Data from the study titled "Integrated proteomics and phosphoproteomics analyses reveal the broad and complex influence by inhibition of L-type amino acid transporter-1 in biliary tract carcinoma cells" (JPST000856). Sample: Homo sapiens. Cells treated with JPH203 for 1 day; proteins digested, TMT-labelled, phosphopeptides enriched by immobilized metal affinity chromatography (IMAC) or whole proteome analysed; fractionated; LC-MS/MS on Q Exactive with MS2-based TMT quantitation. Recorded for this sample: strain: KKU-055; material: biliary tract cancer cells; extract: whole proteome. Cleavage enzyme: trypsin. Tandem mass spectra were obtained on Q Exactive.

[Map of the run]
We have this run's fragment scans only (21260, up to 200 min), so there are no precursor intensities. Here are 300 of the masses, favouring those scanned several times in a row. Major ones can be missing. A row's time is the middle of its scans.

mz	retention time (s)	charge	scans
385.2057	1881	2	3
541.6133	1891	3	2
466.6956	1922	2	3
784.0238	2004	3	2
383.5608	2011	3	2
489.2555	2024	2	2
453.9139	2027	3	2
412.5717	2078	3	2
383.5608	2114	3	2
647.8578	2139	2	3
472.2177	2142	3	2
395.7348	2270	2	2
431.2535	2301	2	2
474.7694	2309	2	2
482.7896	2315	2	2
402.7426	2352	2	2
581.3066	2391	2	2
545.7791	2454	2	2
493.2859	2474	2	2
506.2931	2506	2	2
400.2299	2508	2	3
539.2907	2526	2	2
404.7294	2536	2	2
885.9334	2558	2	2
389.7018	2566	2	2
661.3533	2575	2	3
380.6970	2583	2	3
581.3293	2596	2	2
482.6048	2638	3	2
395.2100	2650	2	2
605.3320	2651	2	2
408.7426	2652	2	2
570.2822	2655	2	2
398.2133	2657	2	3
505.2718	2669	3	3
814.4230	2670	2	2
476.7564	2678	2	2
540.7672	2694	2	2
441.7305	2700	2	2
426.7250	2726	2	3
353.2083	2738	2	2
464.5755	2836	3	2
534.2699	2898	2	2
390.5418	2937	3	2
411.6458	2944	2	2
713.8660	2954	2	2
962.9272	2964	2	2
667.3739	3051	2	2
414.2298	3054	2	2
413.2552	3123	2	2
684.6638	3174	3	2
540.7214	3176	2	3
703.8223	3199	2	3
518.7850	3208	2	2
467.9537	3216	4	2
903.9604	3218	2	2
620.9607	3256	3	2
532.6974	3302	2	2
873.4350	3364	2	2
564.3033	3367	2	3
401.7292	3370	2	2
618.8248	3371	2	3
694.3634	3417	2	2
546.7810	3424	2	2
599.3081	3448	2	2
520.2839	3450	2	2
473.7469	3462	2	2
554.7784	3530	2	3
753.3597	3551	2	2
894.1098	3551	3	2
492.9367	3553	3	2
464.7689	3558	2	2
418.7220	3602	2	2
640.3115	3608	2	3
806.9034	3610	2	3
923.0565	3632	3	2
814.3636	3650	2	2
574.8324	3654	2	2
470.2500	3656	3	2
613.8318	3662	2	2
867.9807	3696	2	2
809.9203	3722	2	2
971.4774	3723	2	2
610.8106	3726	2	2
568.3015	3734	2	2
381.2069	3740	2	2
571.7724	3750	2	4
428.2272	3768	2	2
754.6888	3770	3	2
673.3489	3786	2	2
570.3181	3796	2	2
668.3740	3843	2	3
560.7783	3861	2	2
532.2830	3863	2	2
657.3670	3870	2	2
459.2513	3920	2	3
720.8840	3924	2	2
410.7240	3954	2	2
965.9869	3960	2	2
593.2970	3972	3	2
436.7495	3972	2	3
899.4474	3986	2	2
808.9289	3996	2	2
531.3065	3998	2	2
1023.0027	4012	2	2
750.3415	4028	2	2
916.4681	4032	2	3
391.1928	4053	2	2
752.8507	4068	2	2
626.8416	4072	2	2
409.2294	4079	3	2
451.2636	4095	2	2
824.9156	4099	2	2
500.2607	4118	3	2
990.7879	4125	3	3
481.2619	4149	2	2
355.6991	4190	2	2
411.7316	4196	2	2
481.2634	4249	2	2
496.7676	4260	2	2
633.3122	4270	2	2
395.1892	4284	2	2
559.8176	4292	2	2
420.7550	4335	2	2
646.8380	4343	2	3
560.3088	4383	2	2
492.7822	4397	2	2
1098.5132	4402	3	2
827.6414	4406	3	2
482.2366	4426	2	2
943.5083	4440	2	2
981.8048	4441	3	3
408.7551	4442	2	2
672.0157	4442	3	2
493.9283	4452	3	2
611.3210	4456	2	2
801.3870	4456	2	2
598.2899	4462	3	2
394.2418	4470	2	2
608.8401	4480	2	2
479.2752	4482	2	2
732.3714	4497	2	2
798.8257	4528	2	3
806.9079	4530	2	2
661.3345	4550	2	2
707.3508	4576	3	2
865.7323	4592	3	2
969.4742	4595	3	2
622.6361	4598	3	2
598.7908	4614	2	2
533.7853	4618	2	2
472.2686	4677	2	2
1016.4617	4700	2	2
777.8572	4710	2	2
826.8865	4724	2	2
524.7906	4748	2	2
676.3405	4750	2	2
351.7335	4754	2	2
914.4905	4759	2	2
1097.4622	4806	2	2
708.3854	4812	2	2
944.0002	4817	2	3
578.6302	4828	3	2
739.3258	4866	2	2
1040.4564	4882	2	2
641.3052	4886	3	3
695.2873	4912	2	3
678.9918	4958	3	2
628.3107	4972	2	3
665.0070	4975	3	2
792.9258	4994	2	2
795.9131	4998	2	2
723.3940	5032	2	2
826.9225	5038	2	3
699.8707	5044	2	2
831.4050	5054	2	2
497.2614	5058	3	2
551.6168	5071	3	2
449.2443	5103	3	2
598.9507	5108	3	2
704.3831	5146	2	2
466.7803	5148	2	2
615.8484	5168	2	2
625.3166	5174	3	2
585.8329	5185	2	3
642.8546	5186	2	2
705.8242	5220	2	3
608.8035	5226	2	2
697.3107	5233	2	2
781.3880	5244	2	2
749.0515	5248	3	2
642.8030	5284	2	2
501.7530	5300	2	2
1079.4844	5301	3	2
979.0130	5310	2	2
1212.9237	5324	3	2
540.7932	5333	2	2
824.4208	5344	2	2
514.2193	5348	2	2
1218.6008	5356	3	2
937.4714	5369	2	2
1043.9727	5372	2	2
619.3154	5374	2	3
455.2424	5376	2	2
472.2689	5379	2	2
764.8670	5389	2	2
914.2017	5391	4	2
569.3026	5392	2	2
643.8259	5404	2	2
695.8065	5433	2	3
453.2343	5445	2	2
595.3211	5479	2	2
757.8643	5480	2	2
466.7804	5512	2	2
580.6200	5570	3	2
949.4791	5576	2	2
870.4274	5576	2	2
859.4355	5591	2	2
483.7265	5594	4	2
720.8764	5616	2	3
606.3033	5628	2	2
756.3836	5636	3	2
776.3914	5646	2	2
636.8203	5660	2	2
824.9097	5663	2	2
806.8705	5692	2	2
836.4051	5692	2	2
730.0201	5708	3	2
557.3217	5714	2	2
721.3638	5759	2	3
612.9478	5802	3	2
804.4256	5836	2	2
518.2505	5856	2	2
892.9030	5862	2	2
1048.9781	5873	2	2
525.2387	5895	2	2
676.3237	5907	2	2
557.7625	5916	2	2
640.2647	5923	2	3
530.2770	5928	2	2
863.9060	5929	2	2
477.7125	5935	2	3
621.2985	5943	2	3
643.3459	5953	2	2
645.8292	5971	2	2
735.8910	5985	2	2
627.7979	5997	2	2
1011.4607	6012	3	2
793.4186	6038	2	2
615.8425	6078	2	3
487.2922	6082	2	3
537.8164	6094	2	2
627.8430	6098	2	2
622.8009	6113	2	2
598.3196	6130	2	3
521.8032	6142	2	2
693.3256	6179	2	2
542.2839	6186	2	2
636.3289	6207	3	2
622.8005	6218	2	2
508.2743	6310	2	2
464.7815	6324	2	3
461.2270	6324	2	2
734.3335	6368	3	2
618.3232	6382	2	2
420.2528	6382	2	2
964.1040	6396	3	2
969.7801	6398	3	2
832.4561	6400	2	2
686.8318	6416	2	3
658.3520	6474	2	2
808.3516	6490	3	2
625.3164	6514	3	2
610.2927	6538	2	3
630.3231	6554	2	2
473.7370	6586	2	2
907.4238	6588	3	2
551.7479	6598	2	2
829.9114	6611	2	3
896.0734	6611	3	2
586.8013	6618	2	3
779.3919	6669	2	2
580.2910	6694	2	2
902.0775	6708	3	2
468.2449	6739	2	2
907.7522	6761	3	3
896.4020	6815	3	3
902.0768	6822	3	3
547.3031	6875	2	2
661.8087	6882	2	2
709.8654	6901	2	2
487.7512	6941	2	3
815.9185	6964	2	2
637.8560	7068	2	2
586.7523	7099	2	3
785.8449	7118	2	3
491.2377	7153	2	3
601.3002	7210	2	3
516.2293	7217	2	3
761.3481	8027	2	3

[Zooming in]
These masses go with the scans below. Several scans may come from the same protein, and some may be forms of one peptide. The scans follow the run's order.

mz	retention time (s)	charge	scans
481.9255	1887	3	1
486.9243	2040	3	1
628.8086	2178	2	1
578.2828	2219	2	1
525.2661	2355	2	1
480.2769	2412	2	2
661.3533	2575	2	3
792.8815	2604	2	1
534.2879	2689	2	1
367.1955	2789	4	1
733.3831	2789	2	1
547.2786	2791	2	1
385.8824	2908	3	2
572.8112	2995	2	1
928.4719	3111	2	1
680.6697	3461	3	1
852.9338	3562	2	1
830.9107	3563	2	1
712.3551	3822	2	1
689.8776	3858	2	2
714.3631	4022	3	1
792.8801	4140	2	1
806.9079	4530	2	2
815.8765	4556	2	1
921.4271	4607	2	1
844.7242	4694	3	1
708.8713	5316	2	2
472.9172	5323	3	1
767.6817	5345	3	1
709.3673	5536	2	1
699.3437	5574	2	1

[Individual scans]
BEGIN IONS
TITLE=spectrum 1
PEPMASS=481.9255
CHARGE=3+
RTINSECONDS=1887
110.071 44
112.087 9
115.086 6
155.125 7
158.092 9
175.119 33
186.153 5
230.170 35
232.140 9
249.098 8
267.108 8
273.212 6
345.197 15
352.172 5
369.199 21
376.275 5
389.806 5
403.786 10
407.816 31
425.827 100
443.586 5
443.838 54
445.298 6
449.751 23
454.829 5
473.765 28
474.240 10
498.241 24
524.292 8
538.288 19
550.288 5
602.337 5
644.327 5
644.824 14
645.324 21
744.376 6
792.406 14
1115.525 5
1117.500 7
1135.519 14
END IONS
Best match: [+229.1629]-DEK[+229.1629]DEHGR [99%]
Protein: Heterogeneous nuclear ribonucleoprotein U-like protein 2 (HNRNPUL2, Q1KMD3)
Peak annotations:
mz,ion
175.119,y(1)
232.140,y(2)
369.199,y(3)
498.241,y(4)
550.288,y(7)++
345.197,b(1)
474.240,b(2)
473.765,b(4)++
538.288,b(5)++
158.092,y(1)-NH3
352.172,y(3)-NH3
602.337,int(EK[+229.1629]D)
110.071,immonium H
112.087,immonium R-NH3
230.170,tag ion

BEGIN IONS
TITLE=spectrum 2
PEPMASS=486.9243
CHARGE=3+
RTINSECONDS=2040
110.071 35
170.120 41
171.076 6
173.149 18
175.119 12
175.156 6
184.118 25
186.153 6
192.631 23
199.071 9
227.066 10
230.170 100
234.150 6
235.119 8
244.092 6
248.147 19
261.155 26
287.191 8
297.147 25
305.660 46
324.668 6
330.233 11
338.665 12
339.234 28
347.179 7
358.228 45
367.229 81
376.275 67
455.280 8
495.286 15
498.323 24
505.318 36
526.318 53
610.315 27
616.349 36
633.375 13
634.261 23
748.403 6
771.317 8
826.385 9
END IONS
Best match: [+229.1629]-HQDTDQEK[+229.1629] [99%]
Protein: Isoform 3 of Rho GTPase-activating protein 12 (ARHGAP12, Q8IWW6-3)
Peak annotations:
mz,ion
376.275,y(1)
505.318,y(2)
633.375,y(3)
748.403,y(4)
367.229,b(1)
184.118,b(1)++
495.286,b(2)
248.147,b(2)++
610.315,b(3)
305.660,b(3)++
826.385,b(5)
616.349,y(3)-NH3
297.147,b(3)-NH3++
347.179,b(4)-H2O++
339.234,a(1)
244.092,int(QD)
110.071,immonium H
230.170,tag ion

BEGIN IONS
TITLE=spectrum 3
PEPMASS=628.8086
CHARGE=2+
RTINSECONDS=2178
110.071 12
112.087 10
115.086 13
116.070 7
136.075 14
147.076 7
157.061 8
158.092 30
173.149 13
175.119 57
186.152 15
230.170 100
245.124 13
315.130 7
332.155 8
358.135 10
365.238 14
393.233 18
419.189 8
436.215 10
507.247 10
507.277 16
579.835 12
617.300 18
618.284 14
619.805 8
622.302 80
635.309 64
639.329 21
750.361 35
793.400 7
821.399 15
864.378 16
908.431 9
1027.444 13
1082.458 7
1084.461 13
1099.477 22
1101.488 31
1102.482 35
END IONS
Best match: [+229.1629]-YNDQASSSR [99%]
Protein: Serine/threonine-protein phosphatase 2A regulatory subunit B'' subunit alpha (PPP2R3A, Q06190)
Peak annotations:
mz,ion
175.119,y(1)
436.215,y(4)
507.247,y(5)
635.309,y(6)
864.378,y(8)
393.233,b(1)
507.277,b(2)
622.302,b(3)
750.361,b(4)
821.399,b(5)
908.431,b(6)
158.092,y(1)-NH3
245.124,y(2)-NH3
332.155,y(3)-NH3
419.189,y(4)-NH3
617.300,y(6)-H2O
618.284,y(6)-NH3
365.238,a(1)
793.400,a(5)
619.805,p-H2O++
315.130,int(DQA)
358.135,int(NDQ)
112.087,immonium R-NH3
136.075,immonium Y
230.170,tag ion

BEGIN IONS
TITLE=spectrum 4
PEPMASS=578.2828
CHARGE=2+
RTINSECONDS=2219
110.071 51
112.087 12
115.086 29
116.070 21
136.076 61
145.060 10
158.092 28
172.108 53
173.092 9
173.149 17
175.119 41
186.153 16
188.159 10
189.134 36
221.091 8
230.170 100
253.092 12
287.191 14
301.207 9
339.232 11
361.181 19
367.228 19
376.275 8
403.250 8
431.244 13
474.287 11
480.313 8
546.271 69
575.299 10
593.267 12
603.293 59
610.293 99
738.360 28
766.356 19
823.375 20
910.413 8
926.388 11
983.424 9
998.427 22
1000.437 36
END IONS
Best match: [+229.1629]-GGSDGYGSGR[+14.0157] [85%]
Protein: Heterogeneous nuclear ribonucleoproteins A2/B1 (HNRNPA2B1, P22626)
Peak annotations:
mz,ion
189.134,y(1)
610.293,y(6)
287.191,b(1)
431.244,b(3)
546.271,b(4)
603.293,b(5)
766.356,b(6)
823.375,b(7)
910.413,b(8)
172.108,y(1)-NH3
593.267,y(6)-NH3
403.250,a(3)
575.299,a(5)
738.360,a(6)
145.060,int(GS)
221.091,int(GY)
136.076,immonium Y
230.170,tag ion

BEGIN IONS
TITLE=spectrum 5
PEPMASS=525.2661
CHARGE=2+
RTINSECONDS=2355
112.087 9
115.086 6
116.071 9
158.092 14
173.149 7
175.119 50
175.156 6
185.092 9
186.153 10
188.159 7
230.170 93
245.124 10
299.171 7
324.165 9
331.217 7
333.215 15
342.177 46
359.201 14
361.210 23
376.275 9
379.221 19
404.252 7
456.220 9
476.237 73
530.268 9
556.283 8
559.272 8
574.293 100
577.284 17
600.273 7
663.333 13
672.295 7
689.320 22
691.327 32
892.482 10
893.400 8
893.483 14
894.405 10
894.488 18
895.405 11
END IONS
Best match: [+229.1629]-MN[+0.9840]TNPSR [99%]
Protein: Large ribosomal subunit protein uL13 (RPL13A, P40429)
Peak annotations:
mz,ion
175.119,y(1)
359.201,y(3)
574.293,y(5)
689.320,y(6)
361.210,b(1)
476.237,b(2)
577.284,b(3)
691.327,b(4)
158.092,y(1)-NH3
245.124,y(2)-NH3
342.177,y(3)-NH3
456.220,y(4)-NH3
556.283,y(5)-H2O
672.295,y(6)-NH3
559.272,b(3)-H2O
333.215,a(1)
663.333,a(4)
185.092,int(PS)
112.087,immonium R-NH3
230.170,tag ion

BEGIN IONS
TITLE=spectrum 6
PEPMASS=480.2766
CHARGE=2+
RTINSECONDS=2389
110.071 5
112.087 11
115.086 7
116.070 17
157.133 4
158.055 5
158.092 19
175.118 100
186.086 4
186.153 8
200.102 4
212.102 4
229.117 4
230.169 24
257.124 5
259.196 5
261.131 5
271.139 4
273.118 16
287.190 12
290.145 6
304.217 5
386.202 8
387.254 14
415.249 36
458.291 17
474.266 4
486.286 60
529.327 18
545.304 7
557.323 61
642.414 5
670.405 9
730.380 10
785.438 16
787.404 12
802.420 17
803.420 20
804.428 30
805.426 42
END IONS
Best match: [+229.1629]-GQAALDR [99%]
Protein: Large ribosomal subunit protein uL13 (RPL13A, P40429)
Peak annotations:
mz,ion
175.118,y(1)
290.145,y(2)
474.266,y(4)
545.304,y(5)
287.190,b(1)
415.249,b(2)
486.286,b(3)
557.323,b(4)
670.405,b(5)
785.438,b(6)
158.092,y(1)-NH3
273.118,y(2)-NH3
386.202,y(3)-NH3
259.196,a(1)
387.254,a(2)
458.291,a(3)
529.327,a(4)
642.414,a(5)
200.102,int(QA)
229.117,int(LD)
271.139,int(QAA)
112.087,immonium R-NH3
230.169,tag ion

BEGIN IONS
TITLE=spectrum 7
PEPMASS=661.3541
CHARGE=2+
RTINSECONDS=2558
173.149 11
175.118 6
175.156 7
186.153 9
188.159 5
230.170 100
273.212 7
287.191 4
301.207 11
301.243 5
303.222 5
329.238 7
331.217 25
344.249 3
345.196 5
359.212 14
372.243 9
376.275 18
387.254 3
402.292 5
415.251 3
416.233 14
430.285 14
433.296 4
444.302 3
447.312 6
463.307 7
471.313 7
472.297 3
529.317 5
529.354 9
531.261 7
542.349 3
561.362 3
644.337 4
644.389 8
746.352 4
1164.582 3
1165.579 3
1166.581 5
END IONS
Best match: [+229.1629]-ADDSQEAK[+229.1629] [99%]
Protein: C-Jun-amino-terminal kinase-interacting protein 1 (MAPK8IP1, Q9UQF2)
Peak annotations:
mz,ion
376.275,y(1)
447.312,y(2)
301.207,b(1)
416.233,b(2)
531.261,b(3)
746.352,b(5)
430.285,y(2)-NH3
273.212,a(1)
230.170,tag ion

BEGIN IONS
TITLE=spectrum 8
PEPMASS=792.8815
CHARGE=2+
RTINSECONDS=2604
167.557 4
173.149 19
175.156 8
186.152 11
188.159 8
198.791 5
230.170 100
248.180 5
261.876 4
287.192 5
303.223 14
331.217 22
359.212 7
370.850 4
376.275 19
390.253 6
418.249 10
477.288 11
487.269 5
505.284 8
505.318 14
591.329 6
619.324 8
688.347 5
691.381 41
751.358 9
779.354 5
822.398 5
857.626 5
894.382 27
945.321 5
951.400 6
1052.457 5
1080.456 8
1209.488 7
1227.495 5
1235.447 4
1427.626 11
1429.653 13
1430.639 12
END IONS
Best match: [+229.1629]-TSSNC[+57.0215]N[+0.9840]GEEK[+229.1629] [99%]
Protein: Transcriptional regulator ATRX (ATRX, P46100)
Peak annotations:
mz,ion
376.275,y(1)
505.318,y(2)
691.381,y(4)
331.217,b(1)
418.249,b(2)
505.284,b(3)
619.324,b(4)
779.354,b(5)
894.382,b(6)
951.400,b(7)
1209.488,b(9)
487.269,b(3)-H2O
303.223,a(1)
390.253,a(2)
477.288,a(3)
591.329,a(4)
751.358,a(5)
230.170,tag ion

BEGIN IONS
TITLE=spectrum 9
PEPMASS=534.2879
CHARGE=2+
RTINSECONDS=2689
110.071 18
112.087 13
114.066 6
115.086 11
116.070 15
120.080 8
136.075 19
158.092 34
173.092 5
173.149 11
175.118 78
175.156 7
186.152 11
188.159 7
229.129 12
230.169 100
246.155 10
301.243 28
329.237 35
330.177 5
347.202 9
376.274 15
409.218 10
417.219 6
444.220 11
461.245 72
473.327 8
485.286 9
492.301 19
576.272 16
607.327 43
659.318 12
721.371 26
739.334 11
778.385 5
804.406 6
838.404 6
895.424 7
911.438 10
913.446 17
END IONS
Best match: [+229.1629]-VYN[+0.9840]NTAR [99%]
Protein: Ribonucleoside-diphosphate reductase large subunit (RRM1, P23921)
Peak annotations:
mz,ion
175.118,y(1)
246.155,y(2)
347.202,y(3)
461.245,y(4)
576.272,y(5)
739.334,y(6)
329.237,b(1)
492.301,b(2)
607.327,b(3)
721.371,b(4)
158.092,y(1)-NH3
229.129,y(2)-NH3
330.177,y(3)-NH3
444.220,y(4)-NH3
804.406,b(5)-H2O
301.243,a(1)
173.092,int(TA)
112.087,immonium R-NH3
136.075,immonium Y
230.169,tag ion

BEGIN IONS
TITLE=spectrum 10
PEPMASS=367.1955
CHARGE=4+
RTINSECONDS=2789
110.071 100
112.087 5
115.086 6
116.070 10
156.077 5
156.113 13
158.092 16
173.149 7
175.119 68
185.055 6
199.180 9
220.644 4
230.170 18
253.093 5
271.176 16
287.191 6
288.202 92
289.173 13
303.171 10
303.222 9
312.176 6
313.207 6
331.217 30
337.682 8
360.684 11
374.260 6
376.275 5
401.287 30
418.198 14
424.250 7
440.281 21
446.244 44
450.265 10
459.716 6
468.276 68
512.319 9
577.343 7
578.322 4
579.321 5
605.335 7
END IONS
Best match: [+229.1629]-THHN[+0.9840]DTELIR [98%]
Protein: GMP synthase [glutamine-hydrolyzing] (GMPS, P49915)
Peak annotations:
mz,ion
175.119,y(1)
288.202,y(2)
401.287,y(3)
331.217,b(1)
468.276,b(2)
605.335,b(3)
303.171,b(3)++
360.684,b(4)++
418.198,b(5)++
158.092,y(1)-NH3
271.176,y(2)-NH3
512.319,y(4)-H2O
450.265,b(2)-H2O
459.716,b(6)-H2O++
303.222,a(1)
440.281,a(2)
577.343,a(3)
253.093,int(HN[+0.9840])
110.071,immonium H
112.087,immonium R-NH3
230.170,tag ion

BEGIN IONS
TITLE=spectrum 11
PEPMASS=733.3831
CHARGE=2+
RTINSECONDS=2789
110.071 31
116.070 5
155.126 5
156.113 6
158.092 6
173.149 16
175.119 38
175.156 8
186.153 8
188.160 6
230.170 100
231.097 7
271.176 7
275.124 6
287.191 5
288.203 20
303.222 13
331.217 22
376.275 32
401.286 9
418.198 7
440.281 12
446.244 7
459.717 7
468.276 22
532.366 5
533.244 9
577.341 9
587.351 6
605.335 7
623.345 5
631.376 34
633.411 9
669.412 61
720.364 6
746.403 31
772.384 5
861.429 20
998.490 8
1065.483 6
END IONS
The same neutral mass as scan 10, in a different charge state and at about the same time. Recurring here: scan 10's b(1), b(2), b(3), b(5)++, y(1), y(2) and y(3).
Best match: [+229.1629]-THHN[+0.9840]DTELIR [99%]
Protein: GMP synthase [glutamine-hydrolyzing] (GMPS, P49915)
Peak annotations:
mz,ion
175.119,y(1)
288.203,y(2)
401.286,y(3)
631.376,y(5)
746.403,y(6)
861.429,y(7)
998.490,y(8)
331.217,b(1)
468.276,b(2)
605.335,b(3)
720.364,b(4)
418.198,b(5)++
1065.483,b(7)
533.244,b(7)++
158.092,y(1)-NH3
271.176,y(2)-NH3
459.717,b(6)-H2O++
303.222,a(1)
440.281,a(2)
577.341,a(3)
231.097,int(TE)
275.124,int(HH)
110.071,immonium H
230.170,tag ion

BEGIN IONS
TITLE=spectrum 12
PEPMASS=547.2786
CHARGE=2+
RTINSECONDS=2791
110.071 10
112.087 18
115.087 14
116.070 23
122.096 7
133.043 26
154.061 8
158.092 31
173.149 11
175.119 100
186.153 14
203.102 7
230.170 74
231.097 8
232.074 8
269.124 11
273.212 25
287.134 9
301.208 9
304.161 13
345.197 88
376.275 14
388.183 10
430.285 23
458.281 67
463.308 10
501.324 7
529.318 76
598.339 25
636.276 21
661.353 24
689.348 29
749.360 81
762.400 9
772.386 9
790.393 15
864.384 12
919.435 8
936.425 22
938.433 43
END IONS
Best match: [+229.1629]-DIAC[+57.0215]TER [99%]
Protein: GDNF family receptor alpha-1 (GFRA1, P56159)
Peak annotations:
mz,ion
175.119,y(1)
304.161,y(2)
636.276,y(5)
749.360,y(6)
345.197,b(1)
458.281,b(2)
529.318,b(3)
689.348,b(4)
790.393,b(5)
919.435,b(6)
158.092,y(1)-NH3
287.134,y(2)-NH3
388.183,y(3)-NH3
772.386,b(5)-H2O
430.285,a(2)
501.324,a(3)
661.353,a(4)
762.400,a(5)
203.102,int(TE-CO)
231.097,int(TE)
232.074,int(AC[+57.0215])
112.087,immonium R-NH3
133.043,immonium C(cam)
230.170,tag ion

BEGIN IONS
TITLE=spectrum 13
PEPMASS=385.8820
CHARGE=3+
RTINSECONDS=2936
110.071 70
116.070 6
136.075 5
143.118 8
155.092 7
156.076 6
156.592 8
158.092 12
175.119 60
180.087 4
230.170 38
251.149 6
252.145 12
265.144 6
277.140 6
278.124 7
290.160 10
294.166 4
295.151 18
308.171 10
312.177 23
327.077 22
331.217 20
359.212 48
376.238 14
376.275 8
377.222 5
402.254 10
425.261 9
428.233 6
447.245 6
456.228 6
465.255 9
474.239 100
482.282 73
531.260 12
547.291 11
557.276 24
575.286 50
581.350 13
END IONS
Best match: [+229.1629]-EN[+0.9840]TVGLHR [99%]
Protein: Mitochondrial-processing peptidase subunit alpha (PMPCA, Q10713)
Peak annotations:
mz,ion
175.119,y(1)
312.177,y(2)
156.592,y(2)++
425.261,y(3)
482.282,y(4)
581.350,y(5)
359.212,b(1)
474.239,b(2)
575.286,b(3)
158.092,y(1)-NH3
294.166,y(2)-H2O
295.151,y(2)-NH3
465.255,y(4)-NH3
456.228,b(2)-H2O
557.276,b(3)-H2O
331.217,a(1)
547.291,a(3)
251.149,int(LH)
308.171,int(GLH)
110.071,immonium H
230.170,tag ion

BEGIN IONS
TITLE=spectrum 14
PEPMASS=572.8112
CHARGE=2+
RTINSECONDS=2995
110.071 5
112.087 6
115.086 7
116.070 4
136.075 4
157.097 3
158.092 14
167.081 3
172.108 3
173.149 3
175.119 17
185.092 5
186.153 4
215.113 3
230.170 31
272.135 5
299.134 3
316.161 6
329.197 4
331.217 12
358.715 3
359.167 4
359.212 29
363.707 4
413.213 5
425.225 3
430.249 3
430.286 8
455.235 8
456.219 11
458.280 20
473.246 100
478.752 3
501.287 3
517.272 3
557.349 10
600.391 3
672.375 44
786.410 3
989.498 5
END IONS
Best match: [+229.1629]-EVVDPSGGR [99%]
Protein: WAS protein family homolog 2 (WASH2P, Q6VEQ5) (or a close relative)
Peak annotations:
mz,ion
175.119,y(1)
473.246,y(5)
786.410,y(8)
359.212,b(1)
458.280,b(2)
557.349,b(3)
672.375,b(4)
158.092,y(1)-NH3
215.113,y(2)-NH3
272.135,y(3)-NH3
359.167,y(4)-NH3
455.235,y(5)-H2O
456.219,y(5)-NH3
331.217,a(1)
430.286,a(2)
157.097,int(PS-CO)
167.081,int(PS-H2O)
185.092,int(PS)
299.134,int(PSGG)
112.087,immonium R-NH3
230.170,tag ion

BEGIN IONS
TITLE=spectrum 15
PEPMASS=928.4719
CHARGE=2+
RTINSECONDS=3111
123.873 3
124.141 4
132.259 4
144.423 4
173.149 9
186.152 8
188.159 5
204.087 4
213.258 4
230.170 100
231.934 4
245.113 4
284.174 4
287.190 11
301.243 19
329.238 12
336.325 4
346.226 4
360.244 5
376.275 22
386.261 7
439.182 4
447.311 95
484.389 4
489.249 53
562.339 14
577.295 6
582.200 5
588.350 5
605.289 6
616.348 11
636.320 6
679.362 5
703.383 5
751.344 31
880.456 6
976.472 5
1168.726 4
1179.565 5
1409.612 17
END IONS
Best match: unidentified

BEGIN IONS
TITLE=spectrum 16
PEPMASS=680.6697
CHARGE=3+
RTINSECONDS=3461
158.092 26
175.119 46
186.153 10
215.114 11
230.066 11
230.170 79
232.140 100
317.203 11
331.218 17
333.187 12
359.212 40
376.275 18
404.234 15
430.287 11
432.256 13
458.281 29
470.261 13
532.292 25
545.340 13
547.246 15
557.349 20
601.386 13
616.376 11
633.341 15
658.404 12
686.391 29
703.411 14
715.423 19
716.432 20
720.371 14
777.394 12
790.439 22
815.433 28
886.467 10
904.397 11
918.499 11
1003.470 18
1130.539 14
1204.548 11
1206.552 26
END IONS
Best match: [+229.1629]-SSQTSGTN[+0.9840]EQSSAIVSAR [90%]
Protein: General vesicular transport factor p115 (USO1, O60763)
Peak annotations:
mz,ion
175.119,y(1)
333.187,y(3)
432.256,y(4)
545.340,y(5)
616.376,y(6)
703.411,y(7)
790.439,y(8)
918.499,y(9)
317.203,b(1)
404.234,b(2)
532.292,b(3)
633.341,b(4)
720.371,b(5)
777.394,b(6)
158.092,y(1)-NH3
230.170,tag ion

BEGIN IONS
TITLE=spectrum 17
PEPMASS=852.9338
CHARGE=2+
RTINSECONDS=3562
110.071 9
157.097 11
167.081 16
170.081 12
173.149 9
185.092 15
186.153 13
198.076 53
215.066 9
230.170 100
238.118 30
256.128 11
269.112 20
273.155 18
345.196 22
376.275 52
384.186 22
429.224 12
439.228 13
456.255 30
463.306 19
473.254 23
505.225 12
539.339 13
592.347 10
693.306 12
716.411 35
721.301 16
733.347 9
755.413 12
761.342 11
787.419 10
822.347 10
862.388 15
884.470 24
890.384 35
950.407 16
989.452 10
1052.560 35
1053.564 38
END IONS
Best match: [+229.1629]-GADC[+57.0215]QEVPQDK[+229.1629] [99%]
Protein: Transcriptional regulator ATRX (ATRX, P46100)
Peak annotations:
mz,ion
376.275,y(1)
716.411,y(4)
473.254,b(3)
761.342,b(5)
890.384,b(6)
989.452,b(7)
733.347,a(5)
862.388,a(6)
230.170,tag ion

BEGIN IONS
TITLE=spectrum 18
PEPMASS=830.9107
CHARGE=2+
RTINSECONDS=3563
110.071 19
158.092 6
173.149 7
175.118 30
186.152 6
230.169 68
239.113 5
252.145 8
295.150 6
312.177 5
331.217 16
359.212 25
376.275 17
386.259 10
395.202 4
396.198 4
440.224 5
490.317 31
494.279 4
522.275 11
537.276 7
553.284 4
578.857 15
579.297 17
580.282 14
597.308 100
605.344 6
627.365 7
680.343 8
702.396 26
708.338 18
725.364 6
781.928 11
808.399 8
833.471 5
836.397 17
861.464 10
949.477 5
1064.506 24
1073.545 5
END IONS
Best match: [+229.1629]-EYGEQIDPSTHR [99%]
Protein: Protein canopy homolog 2 (CNPY2, Q9Y2B0)
Peak annotations:
mz,ion
175.118,y(1)
312.177,y(2)
597.308,y(5)
359.212,b(1)
522.275,b(2)
579.297,b(3)
708.338,b(4)
836.397,b(5)
949.477,b(6)
1064.506,b(7)
158.092,y(1)-NH3
295.150,y(2)-NH3
396.198,y(3)-NH3
580.282,y(5)-NH3
808.399,y(7)-NH3
331.217,a(1)
494.279,a(2)
680.343,a(4)
239.113,int(TH)
110.071,immonium H
230.169,tag ion

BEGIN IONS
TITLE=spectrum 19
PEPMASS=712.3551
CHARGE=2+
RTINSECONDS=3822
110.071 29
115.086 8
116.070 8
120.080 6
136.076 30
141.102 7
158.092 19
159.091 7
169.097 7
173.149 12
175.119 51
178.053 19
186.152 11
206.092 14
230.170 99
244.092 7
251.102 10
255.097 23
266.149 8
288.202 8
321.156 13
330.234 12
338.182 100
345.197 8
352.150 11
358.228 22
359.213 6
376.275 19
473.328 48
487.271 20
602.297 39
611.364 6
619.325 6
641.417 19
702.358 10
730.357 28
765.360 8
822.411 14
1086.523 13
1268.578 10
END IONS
Best match: [+229.1629]-QEDQLQDYR [99%]
Protein: Protein GOLM2 (GOLM2, Q6P4E1)
Peak annotations:
mz,ion
175.119,y(1)
338.182,y(2)
822.411,y(6)
358.228,b(1)
487.271,b(2)
602.297,b(3)
730.357,b(4)
1086.523,b(7)
158.092,y(1)-NH3
321.156,y(2)-NH3
330.234,a(1)
702.358,a(4)
244.092,int(DQ)
136.076,immonium Y
230.170,tag ion

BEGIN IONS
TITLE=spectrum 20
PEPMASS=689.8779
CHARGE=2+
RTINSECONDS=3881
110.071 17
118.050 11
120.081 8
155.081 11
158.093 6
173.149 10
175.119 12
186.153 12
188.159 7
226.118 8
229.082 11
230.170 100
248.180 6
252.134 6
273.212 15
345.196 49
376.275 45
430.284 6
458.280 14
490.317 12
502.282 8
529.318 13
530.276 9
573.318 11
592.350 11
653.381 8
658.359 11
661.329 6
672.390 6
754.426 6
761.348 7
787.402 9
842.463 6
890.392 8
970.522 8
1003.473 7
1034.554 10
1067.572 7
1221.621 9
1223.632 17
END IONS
Best match: [+229.1629]-DLAEESEK[+229.1629] [99%]
Protein: Protein KHNYN (KHNYN, O15037)
Peak annotations:
mz,ion
376.275,y(1)
592.350,y(3)
1034.554,y(7)
345.196,b(1)
458.280,b(2)
529.318,b(3)
658.359,b(4)
787.402,b(5)
1003.473,b(7)
430.284,a(2)
230.170,tag ion

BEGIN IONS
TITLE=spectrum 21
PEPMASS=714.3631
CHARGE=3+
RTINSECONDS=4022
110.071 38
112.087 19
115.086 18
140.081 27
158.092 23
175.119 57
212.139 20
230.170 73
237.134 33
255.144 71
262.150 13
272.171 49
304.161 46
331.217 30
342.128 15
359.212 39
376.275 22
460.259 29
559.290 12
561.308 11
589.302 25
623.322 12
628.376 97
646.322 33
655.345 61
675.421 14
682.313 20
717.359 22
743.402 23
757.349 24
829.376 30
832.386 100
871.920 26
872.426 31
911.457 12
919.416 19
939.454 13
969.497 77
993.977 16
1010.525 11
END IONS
Best match: [+229.1629]-ETEGADSPRPEDSGIVPR [99%]
Protein: RNA-binding protein 20 (RBM20, Q5T481)
Peak annotations:
mz,ion
175.119,y(1)
272.171,y(2)
628.376,y(6)
743.402,y(7)
969.497,y(9)
655.345,y(12)++
359.212,b(1)
460.259,b(2)
589.302,b(3)
646.322,b(4)
717.359,b(5)
832.386,b(6)
919.416,b(7)
757.349,b(12)++
829.376,b(14)++
158.092,y(1)-NH3
255.144,y(2)-NH3
331.217,a(1)
561.308,a(3)
342.128,int(PED)
682.313,int(PRPEDS)
112.087,immonium R-NH3
230.170,tag ion

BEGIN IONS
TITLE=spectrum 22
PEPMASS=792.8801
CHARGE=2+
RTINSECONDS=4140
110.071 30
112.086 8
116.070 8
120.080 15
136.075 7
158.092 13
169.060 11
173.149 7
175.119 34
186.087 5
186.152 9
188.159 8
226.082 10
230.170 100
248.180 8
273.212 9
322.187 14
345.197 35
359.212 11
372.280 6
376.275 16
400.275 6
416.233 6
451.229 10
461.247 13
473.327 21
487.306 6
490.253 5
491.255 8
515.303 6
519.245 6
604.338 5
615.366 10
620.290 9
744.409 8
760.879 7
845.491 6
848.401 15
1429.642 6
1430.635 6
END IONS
Best match: [+229.1629]-EC[+57.0215]TVEFEGQTR [99%]
Protein: Vacuolar protein sorting-associated protein 8 homolog (VPS8, Q8N3P4)
Peak annotations:
mz,ion
175.119,y(1)
461.247,y(4)
359.212,b(1)
519.245,b(2)
620.290,b(3)
848.401,b(5)
158.092,y(1)-NH3
112.086,immonium R-NH3
120.080,immonium F
230.170,tag ion

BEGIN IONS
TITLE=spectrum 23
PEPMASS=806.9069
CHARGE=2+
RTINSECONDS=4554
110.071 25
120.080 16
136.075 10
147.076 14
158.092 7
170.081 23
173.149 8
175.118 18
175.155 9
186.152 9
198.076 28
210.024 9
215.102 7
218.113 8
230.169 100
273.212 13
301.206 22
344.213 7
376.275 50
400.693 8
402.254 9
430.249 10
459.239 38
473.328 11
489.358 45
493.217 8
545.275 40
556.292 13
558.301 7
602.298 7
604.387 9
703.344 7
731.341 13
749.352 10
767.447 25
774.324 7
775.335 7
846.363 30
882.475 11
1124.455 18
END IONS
Best match: [+229.1629]-AEDGEN[+0.9840]YDIK[+229.1629] [99%]
Protein: Tubulin-specific chaperone A (TBCA, O75347)
Peak annotations:
mz,ion
376.275,y(1)
489.358,y(2)
604.387,y(3)
767.447,y(4)
882.475,y(5)
301.206,b(1)
430.249,b(2)
545.275,b(3)
602.298,b(4)
731.341,b(5)
846.363,b(6)
1124.455,b(8)
273.212,a(1)
402.254,a(2)
703.344,a(5)
136.075,immonium Y
230.169,tag ion

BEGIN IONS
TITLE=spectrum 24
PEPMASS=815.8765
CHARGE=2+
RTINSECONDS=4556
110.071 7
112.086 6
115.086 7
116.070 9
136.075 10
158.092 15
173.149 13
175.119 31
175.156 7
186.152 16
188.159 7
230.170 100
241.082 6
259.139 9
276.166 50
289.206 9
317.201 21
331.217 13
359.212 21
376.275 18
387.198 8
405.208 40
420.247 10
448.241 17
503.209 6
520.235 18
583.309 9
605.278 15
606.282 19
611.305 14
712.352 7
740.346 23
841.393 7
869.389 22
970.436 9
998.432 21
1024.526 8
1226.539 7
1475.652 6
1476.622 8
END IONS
Best match: [+229.1629]-SC[+57.0215]EREES[+79.9663]LRR [65%]
Protein: Uncharacterized protein MISP3 (MISP3, Q96FF7), if the peptide is right
Peak annotations:
mz,ion
175.119,y(1)
331.217,y(2)
611.305,y(4)
740.346,y(5)
869.389,y(6)
317.201,b(1)
606.282,b(3)
158.092,y(1)-NH3
289.206,a(1)
112.086,immonium R-NH3
230.170,tag ion

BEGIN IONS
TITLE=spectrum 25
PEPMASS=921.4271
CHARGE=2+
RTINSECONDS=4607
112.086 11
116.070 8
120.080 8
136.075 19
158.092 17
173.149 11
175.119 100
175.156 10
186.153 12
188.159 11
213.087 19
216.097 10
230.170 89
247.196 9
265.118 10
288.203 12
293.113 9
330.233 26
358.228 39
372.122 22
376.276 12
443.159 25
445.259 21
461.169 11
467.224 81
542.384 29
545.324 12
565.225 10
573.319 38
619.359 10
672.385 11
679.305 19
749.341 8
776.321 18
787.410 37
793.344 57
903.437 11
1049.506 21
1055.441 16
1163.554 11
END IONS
Best match: [+229.1629]-QSQVDFDNPDYER [99%]
Protein: Hypoxia-inducible factor 1-alpha inhibitor (HIF1AN, Q9NWT6)
Peak annotations:
mz,ion
175.119,y(1)
467.224,y(3)
679.305,y(5)
793.344,y(6)
1055.441,y(8)
358.228,b(1)
445.259,b(2)
573.319,b(3)
672.385,b(4)
787.410,b(5)
1049.506,b(7)
1163.554,b(8)
158.092,y(1)-NH3
565.225,y(4)-NH3
776.321,y(6)-NH3
330.233,a(1)
545.324,a(3)
213.087,int(PD)
216.097,int(SQ)
265.118,int(YE-CO)
293.113,int(YE)
112.086,immonium R-NH3
120.080,immonium F
136.075,immonium Y
230.170,tag ion

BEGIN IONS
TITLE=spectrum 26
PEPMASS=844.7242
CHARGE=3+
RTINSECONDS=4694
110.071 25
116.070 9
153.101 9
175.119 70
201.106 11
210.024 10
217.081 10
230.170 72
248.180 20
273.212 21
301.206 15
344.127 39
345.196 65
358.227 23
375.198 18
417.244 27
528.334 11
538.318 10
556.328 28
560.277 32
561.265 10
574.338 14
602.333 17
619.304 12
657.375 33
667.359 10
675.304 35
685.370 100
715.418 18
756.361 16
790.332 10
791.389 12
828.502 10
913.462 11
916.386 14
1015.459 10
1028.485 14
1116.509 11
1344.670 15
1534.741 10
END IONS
Best match: [+229.1629]-AGPTEPMDTSEATVC[+57.0215]HSDLER [99%]
Protein: Calcineurin-binding protein cabin-1 (CABIN1, Q9Y6J0)
Peak annotations:
mz,ion
175.119,y(1)
417.244,y(3)
619.304,y(5)
756.361,y(6)
916.386,y(7)
1015.459,y(8)
1116.509,y(9)
301.206,b(1)
358.227,b(2)
556.328,b(4)
685.370,b(5)
913.462,b(7)
1028.485,b(8)
538.318,b(4)-H2O
667.359,b(5)-H2O
273.212,a(1)
528.334,a(4)
657.375,a(5)
217.081,int(DT)
344.127,int(PMD)
110.071,immonium H
230.170,tag ion

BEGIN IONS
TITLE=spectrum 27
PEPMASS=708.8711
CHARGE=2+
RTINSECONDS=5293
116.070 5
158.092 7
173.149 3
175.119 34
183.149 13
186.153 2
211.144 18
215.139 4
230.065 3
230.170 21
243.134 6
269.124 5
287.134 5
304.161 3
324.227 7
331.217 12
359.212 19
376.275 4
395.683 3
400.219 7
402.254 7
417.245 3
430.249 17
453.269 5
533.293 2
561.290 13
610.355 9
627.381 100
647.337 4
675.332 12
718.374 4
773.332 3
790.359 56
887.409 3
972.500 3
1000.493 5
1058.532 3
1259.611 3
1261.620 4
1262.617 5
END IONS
Best match: [+229.1629]-EAMNDPLLER [99%]
Protein: ATP-dependent RNA helicase DHX15 (DHX15, O43143)
Peak annotations:
mz,ion
175.119,y(1)
304.161,y(2)
417.245,y(3)
627.381,y(5)
1058.532,y(9)
359.212,b(1)
430.249,b(2)
561.290,b(3)
675.332,b(4)
790.359,b(5)
887.409,b(6)
1000.493,b(7)
158.092,y(1)-NH3
287.134,y(2)-NH3
400.219,y(3)-NH3
610.355,y(5)-NH3
773.332,b(5)-NH3
331.217,a(1)
402.254,a(2)
533.293,a(3)
647.337,a(4)
972.500,a(7)
183.149,int(PL-CO)
211.144,int(PL)
215.139,int(LE-CO)
243.134,int(LE)
324.227,int(PLL)
453.269,int(PLLE)
230.170,tag ion

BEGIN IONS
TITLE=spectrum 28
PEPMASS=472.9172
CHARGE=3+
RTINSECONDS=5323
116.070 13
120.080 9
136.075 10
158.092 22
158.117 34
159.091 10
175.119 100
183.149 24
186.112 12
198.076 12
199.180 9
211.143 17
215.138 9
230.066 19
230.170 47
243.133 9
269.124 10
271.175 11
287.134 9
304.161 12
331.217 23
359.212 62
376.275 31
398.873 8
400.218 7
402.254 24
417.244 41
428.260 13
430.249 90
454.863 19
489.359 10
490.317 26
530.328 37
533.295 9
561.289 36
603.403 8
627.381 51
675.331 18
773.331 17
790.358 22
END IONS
Same neutral mass as scan 27, at another charge. Recurring here: scan 27's b(2), b(3), b(4), b(5), y(1), y(2), y(3) and y(5).
Best match: [+229.1629]-EAMNDPLLER [99%]
Protein: ATP-dependent RNA helicase DHX15 (DHX15, O43143)
Peak annotations:
mz,ion
175.119,y(1)
304.161,y(2)
417.244,y(3)
530.328,y(4)
627.381,y(5)
359.212,b(1)
430.249,b(2)
561.289,b(3)
675.331,b(4)
790.358,b(5)
158.092,y(1)-NH3
287.134,y(2)-NH3
400.218,y(3)-NH3
773.331,b(5)-NH3
331.217,a(1)
402.254,a(2)
533.295,a(3)
183.149,int(PL-CO)
211.143,int(PL)
215.138,int(LE-CO)
243.133,int(LE)
230.170,tag ion

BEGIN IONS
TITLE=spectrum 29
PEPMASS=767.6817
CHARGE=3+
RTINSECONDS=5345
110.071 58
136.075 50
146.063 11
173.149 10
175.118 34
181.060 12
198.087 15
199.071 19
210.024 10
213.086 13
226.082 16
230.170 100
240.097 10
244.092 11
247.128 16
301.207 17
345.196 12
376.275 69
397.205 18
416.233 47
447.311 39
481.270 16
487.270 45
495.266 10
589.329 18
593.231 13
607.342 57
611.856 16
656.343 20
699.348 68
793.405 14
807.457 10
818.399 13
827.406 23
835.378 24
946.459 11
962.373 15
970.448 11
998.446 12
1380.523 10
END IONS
Best match: [+42.0106]-MENEPDHENVEQSLC[+57.0215]AK[+229.1629] [90%]
Protein: Vacuolar protein sorting-associated protein 8 homolog (VPS8, Q8N3P4)
Peak annotations:
mz,ion
376.275,y(1)
447.311,y(2)
607.342,y(3)
807.457,y(5)
589.329,y(3)-H2O
146.063,a(1)
593.231,int(PDHEN)
110.071,immonium H
230.170,tag ion

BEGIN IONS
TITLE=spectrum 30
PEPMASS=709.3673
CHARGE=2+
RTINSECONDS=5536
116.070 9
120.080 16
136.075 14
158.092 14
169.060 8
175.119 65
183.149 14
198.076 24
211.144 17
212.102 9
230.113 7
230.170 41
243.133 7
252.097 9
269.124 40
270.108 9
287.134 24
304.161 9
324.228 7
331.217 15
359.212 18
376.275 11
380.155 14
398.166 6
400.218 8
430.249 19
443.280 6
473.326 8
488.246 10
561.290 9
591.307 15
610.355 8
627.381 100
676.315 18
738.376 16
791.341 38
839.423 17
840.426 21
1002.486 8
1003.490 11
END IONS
Against scan 28, the neutral mass is about 0.99 Da heavier. Recurring here: scan 28's b(1), b(2), b(3), y(1), y(2) and y(5). Moved by the same mass: that scan's b(4) to 676.315, b(5) to 791.341.
Best match: [+229.1629]-EAMN[+0.9840]DPLLER [90%]
Protein: ATP-dependent RNA helicase DHX15 (DHX15, O43143)
Peak annotations:
mz,ion
175.119,y(1)
304.161,y(2)
627.381,y(5)
359.212,b(1)
430.249,b(2)
561.290,b(3)
676.315,b(4)
791.341,b(5)
158.092,y(1)-NH3
287.134,y(2)-NH3
400.218,y(3)-NH3
610.355,y(5)-NH3
839.423,y(7)-H2O
331.217,a(1)
183.149,int(PL-CO)
211.144,int(PL)
243.133,int(LE)
324.228,int(PLL)
230.170,tag ion

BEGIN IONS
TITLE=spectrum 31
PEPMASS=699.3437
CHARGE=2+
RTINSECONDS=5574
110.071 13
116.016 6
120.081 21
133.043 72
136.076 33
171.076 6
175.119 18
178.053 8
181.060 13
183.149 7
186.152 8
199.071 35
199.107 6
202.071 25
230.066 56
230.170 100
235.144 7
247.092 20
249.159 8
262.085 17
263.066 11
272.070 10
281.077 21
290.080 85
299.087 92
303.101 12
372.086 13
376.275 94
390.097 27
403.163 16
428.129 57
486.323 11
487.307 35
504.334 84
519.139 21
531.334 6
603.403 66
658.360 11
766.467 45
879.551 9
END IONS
Best match: unassigned

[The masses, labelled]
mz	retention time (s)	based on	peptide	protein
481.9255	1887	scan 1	[+229.1629]-DEK[+229.1629]DEHGR	HNRNPUL2
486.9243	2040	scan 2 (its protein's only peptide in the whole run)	[+229.1629]-HQDTDQEK[+229.1629]	ARHGAP12 (rests on one peptide)
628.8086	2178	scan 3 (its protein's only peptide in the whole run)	[+229.1629]-YNDQASSSR	PPP2R3A (rests on one peptide)
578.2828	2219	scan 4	[+229.1629]-GGSDGYGSGR[+14.0157]	HNRNPA2B1
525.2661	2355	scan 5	[+229.1629]-MN[+0.9840]TNPSR	RPL13A
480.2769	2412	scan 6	[+229.1629]-GQAALDR	RPL13A
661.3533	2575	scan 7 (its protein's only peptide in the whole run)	[+229.1629]-ADDSQEAK[+229.1629]	MAPK8IP1 (rests on one peptide)
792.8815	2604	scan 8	[+229.1629]-TSSNC[+57.0215]N[+0.9840]GEEK[+229.1629]	ATRX
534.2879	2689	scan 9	[+229.1629]-VYN[+0.9840]NTAR	RRM1
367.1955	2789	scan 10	[+229.1629]-THHN[+0.9840]DTELIR	GMPS
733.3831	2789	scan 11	[+229.1629]-THHN[+0.9840]DTELIR	GMPS
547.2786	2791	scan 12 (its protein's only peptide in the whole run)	[+229.1629]-DIAC[+57.0215]TER	GFRA1 (rests on one peptide)
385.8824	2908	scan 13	[+229.1629]-EN[+0.9840]TVGLHR	PMPCA
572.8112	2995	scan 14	[+229.1629]-EVVDPSGGR	WASH2P (or a close relative)
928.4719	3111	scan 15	unknown	-
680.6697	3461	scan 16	[+229.1629]-SSQTSGTN[+0.9840]EQSSAIVSAR	USO1
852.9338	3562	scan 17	[+229.1629]-GADC[+57.0215]QEVPQDK[+229.1629]	ATRX
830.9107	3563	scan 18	[+229.1629]-EYGEQIDPSTHR	CNPY2
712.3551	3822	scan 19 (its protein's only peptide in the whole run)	[+229.1629]-QEDQLQDYR	GOLM2 (rests on one peptide)
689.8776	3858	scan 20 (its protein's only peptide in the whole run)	[+229.1629]-DLAEESEK[+229.1629]	KHNYN (rests on one peptide)
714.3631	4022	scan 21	[+229.1629]-ETEGADSPRPEDSGIVPR	RBM20
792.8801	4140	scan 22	[+229.1629]-EC[+57.0215]TVEFEGQTR	VPS8
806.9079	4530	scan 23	[+229.1629]-AEDGEN[+0.9840]YDIK[+229.1629]	TBCA
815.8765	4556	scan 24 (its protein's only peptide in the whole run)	[+229.1629]-SC[+57.0215]EREES[+79.9663]LRR (uncertain)	MISP3, if the peptide is right (rests on one peptide)
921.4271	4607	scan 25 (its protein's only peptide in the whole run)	[+229.1629]-QSQVDFDNPDYER	HIF1AN (rests on one peptide)
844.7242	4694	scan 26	[+229.1629]-AGPTEPMDTSEATVC[+57.0215]HSDLER	CABIN1
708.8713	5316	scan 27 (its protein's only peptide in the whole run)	[+229.1629]-EAMNDPLLER	DHX15 (rests on one peptide)
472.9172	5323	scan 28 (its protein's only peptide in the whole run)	[+229.1629]-EAMNDPLLER	DHX15 (rests on one peptide)
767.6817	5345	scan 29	[+42.0106]-MENEPDHENVEQSLC[+57.0215]AK[+229.1629]	VPS8
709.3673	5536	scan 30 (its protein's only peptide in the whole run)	[+229.1629]-EAMN[+0.9840]DPLLER	DHX15 (rests on one peptide)
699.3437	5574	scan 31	unknown	-

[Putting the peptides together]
- Scans 5 and 6: 2 peptides of Large ribosomal subunit protein uL13 (RPL13A, P40429). These scans cover residues 62-68 and 95-101 of its 203 residues.
- Scans 8 and 17: 2 peptides of Transcriptional regulator ATRX (ATRX, P46100). These scans cover residues 320-329 and 602-612 of its 2492 residues.
- Scans 22 and 29: 2 peptides of Vacuolar protein sorting-associated protein 8 homolog (VPS8, Q8N3P4). These scans cover residues 1-17 and 1293-1303 of its 1428 residues.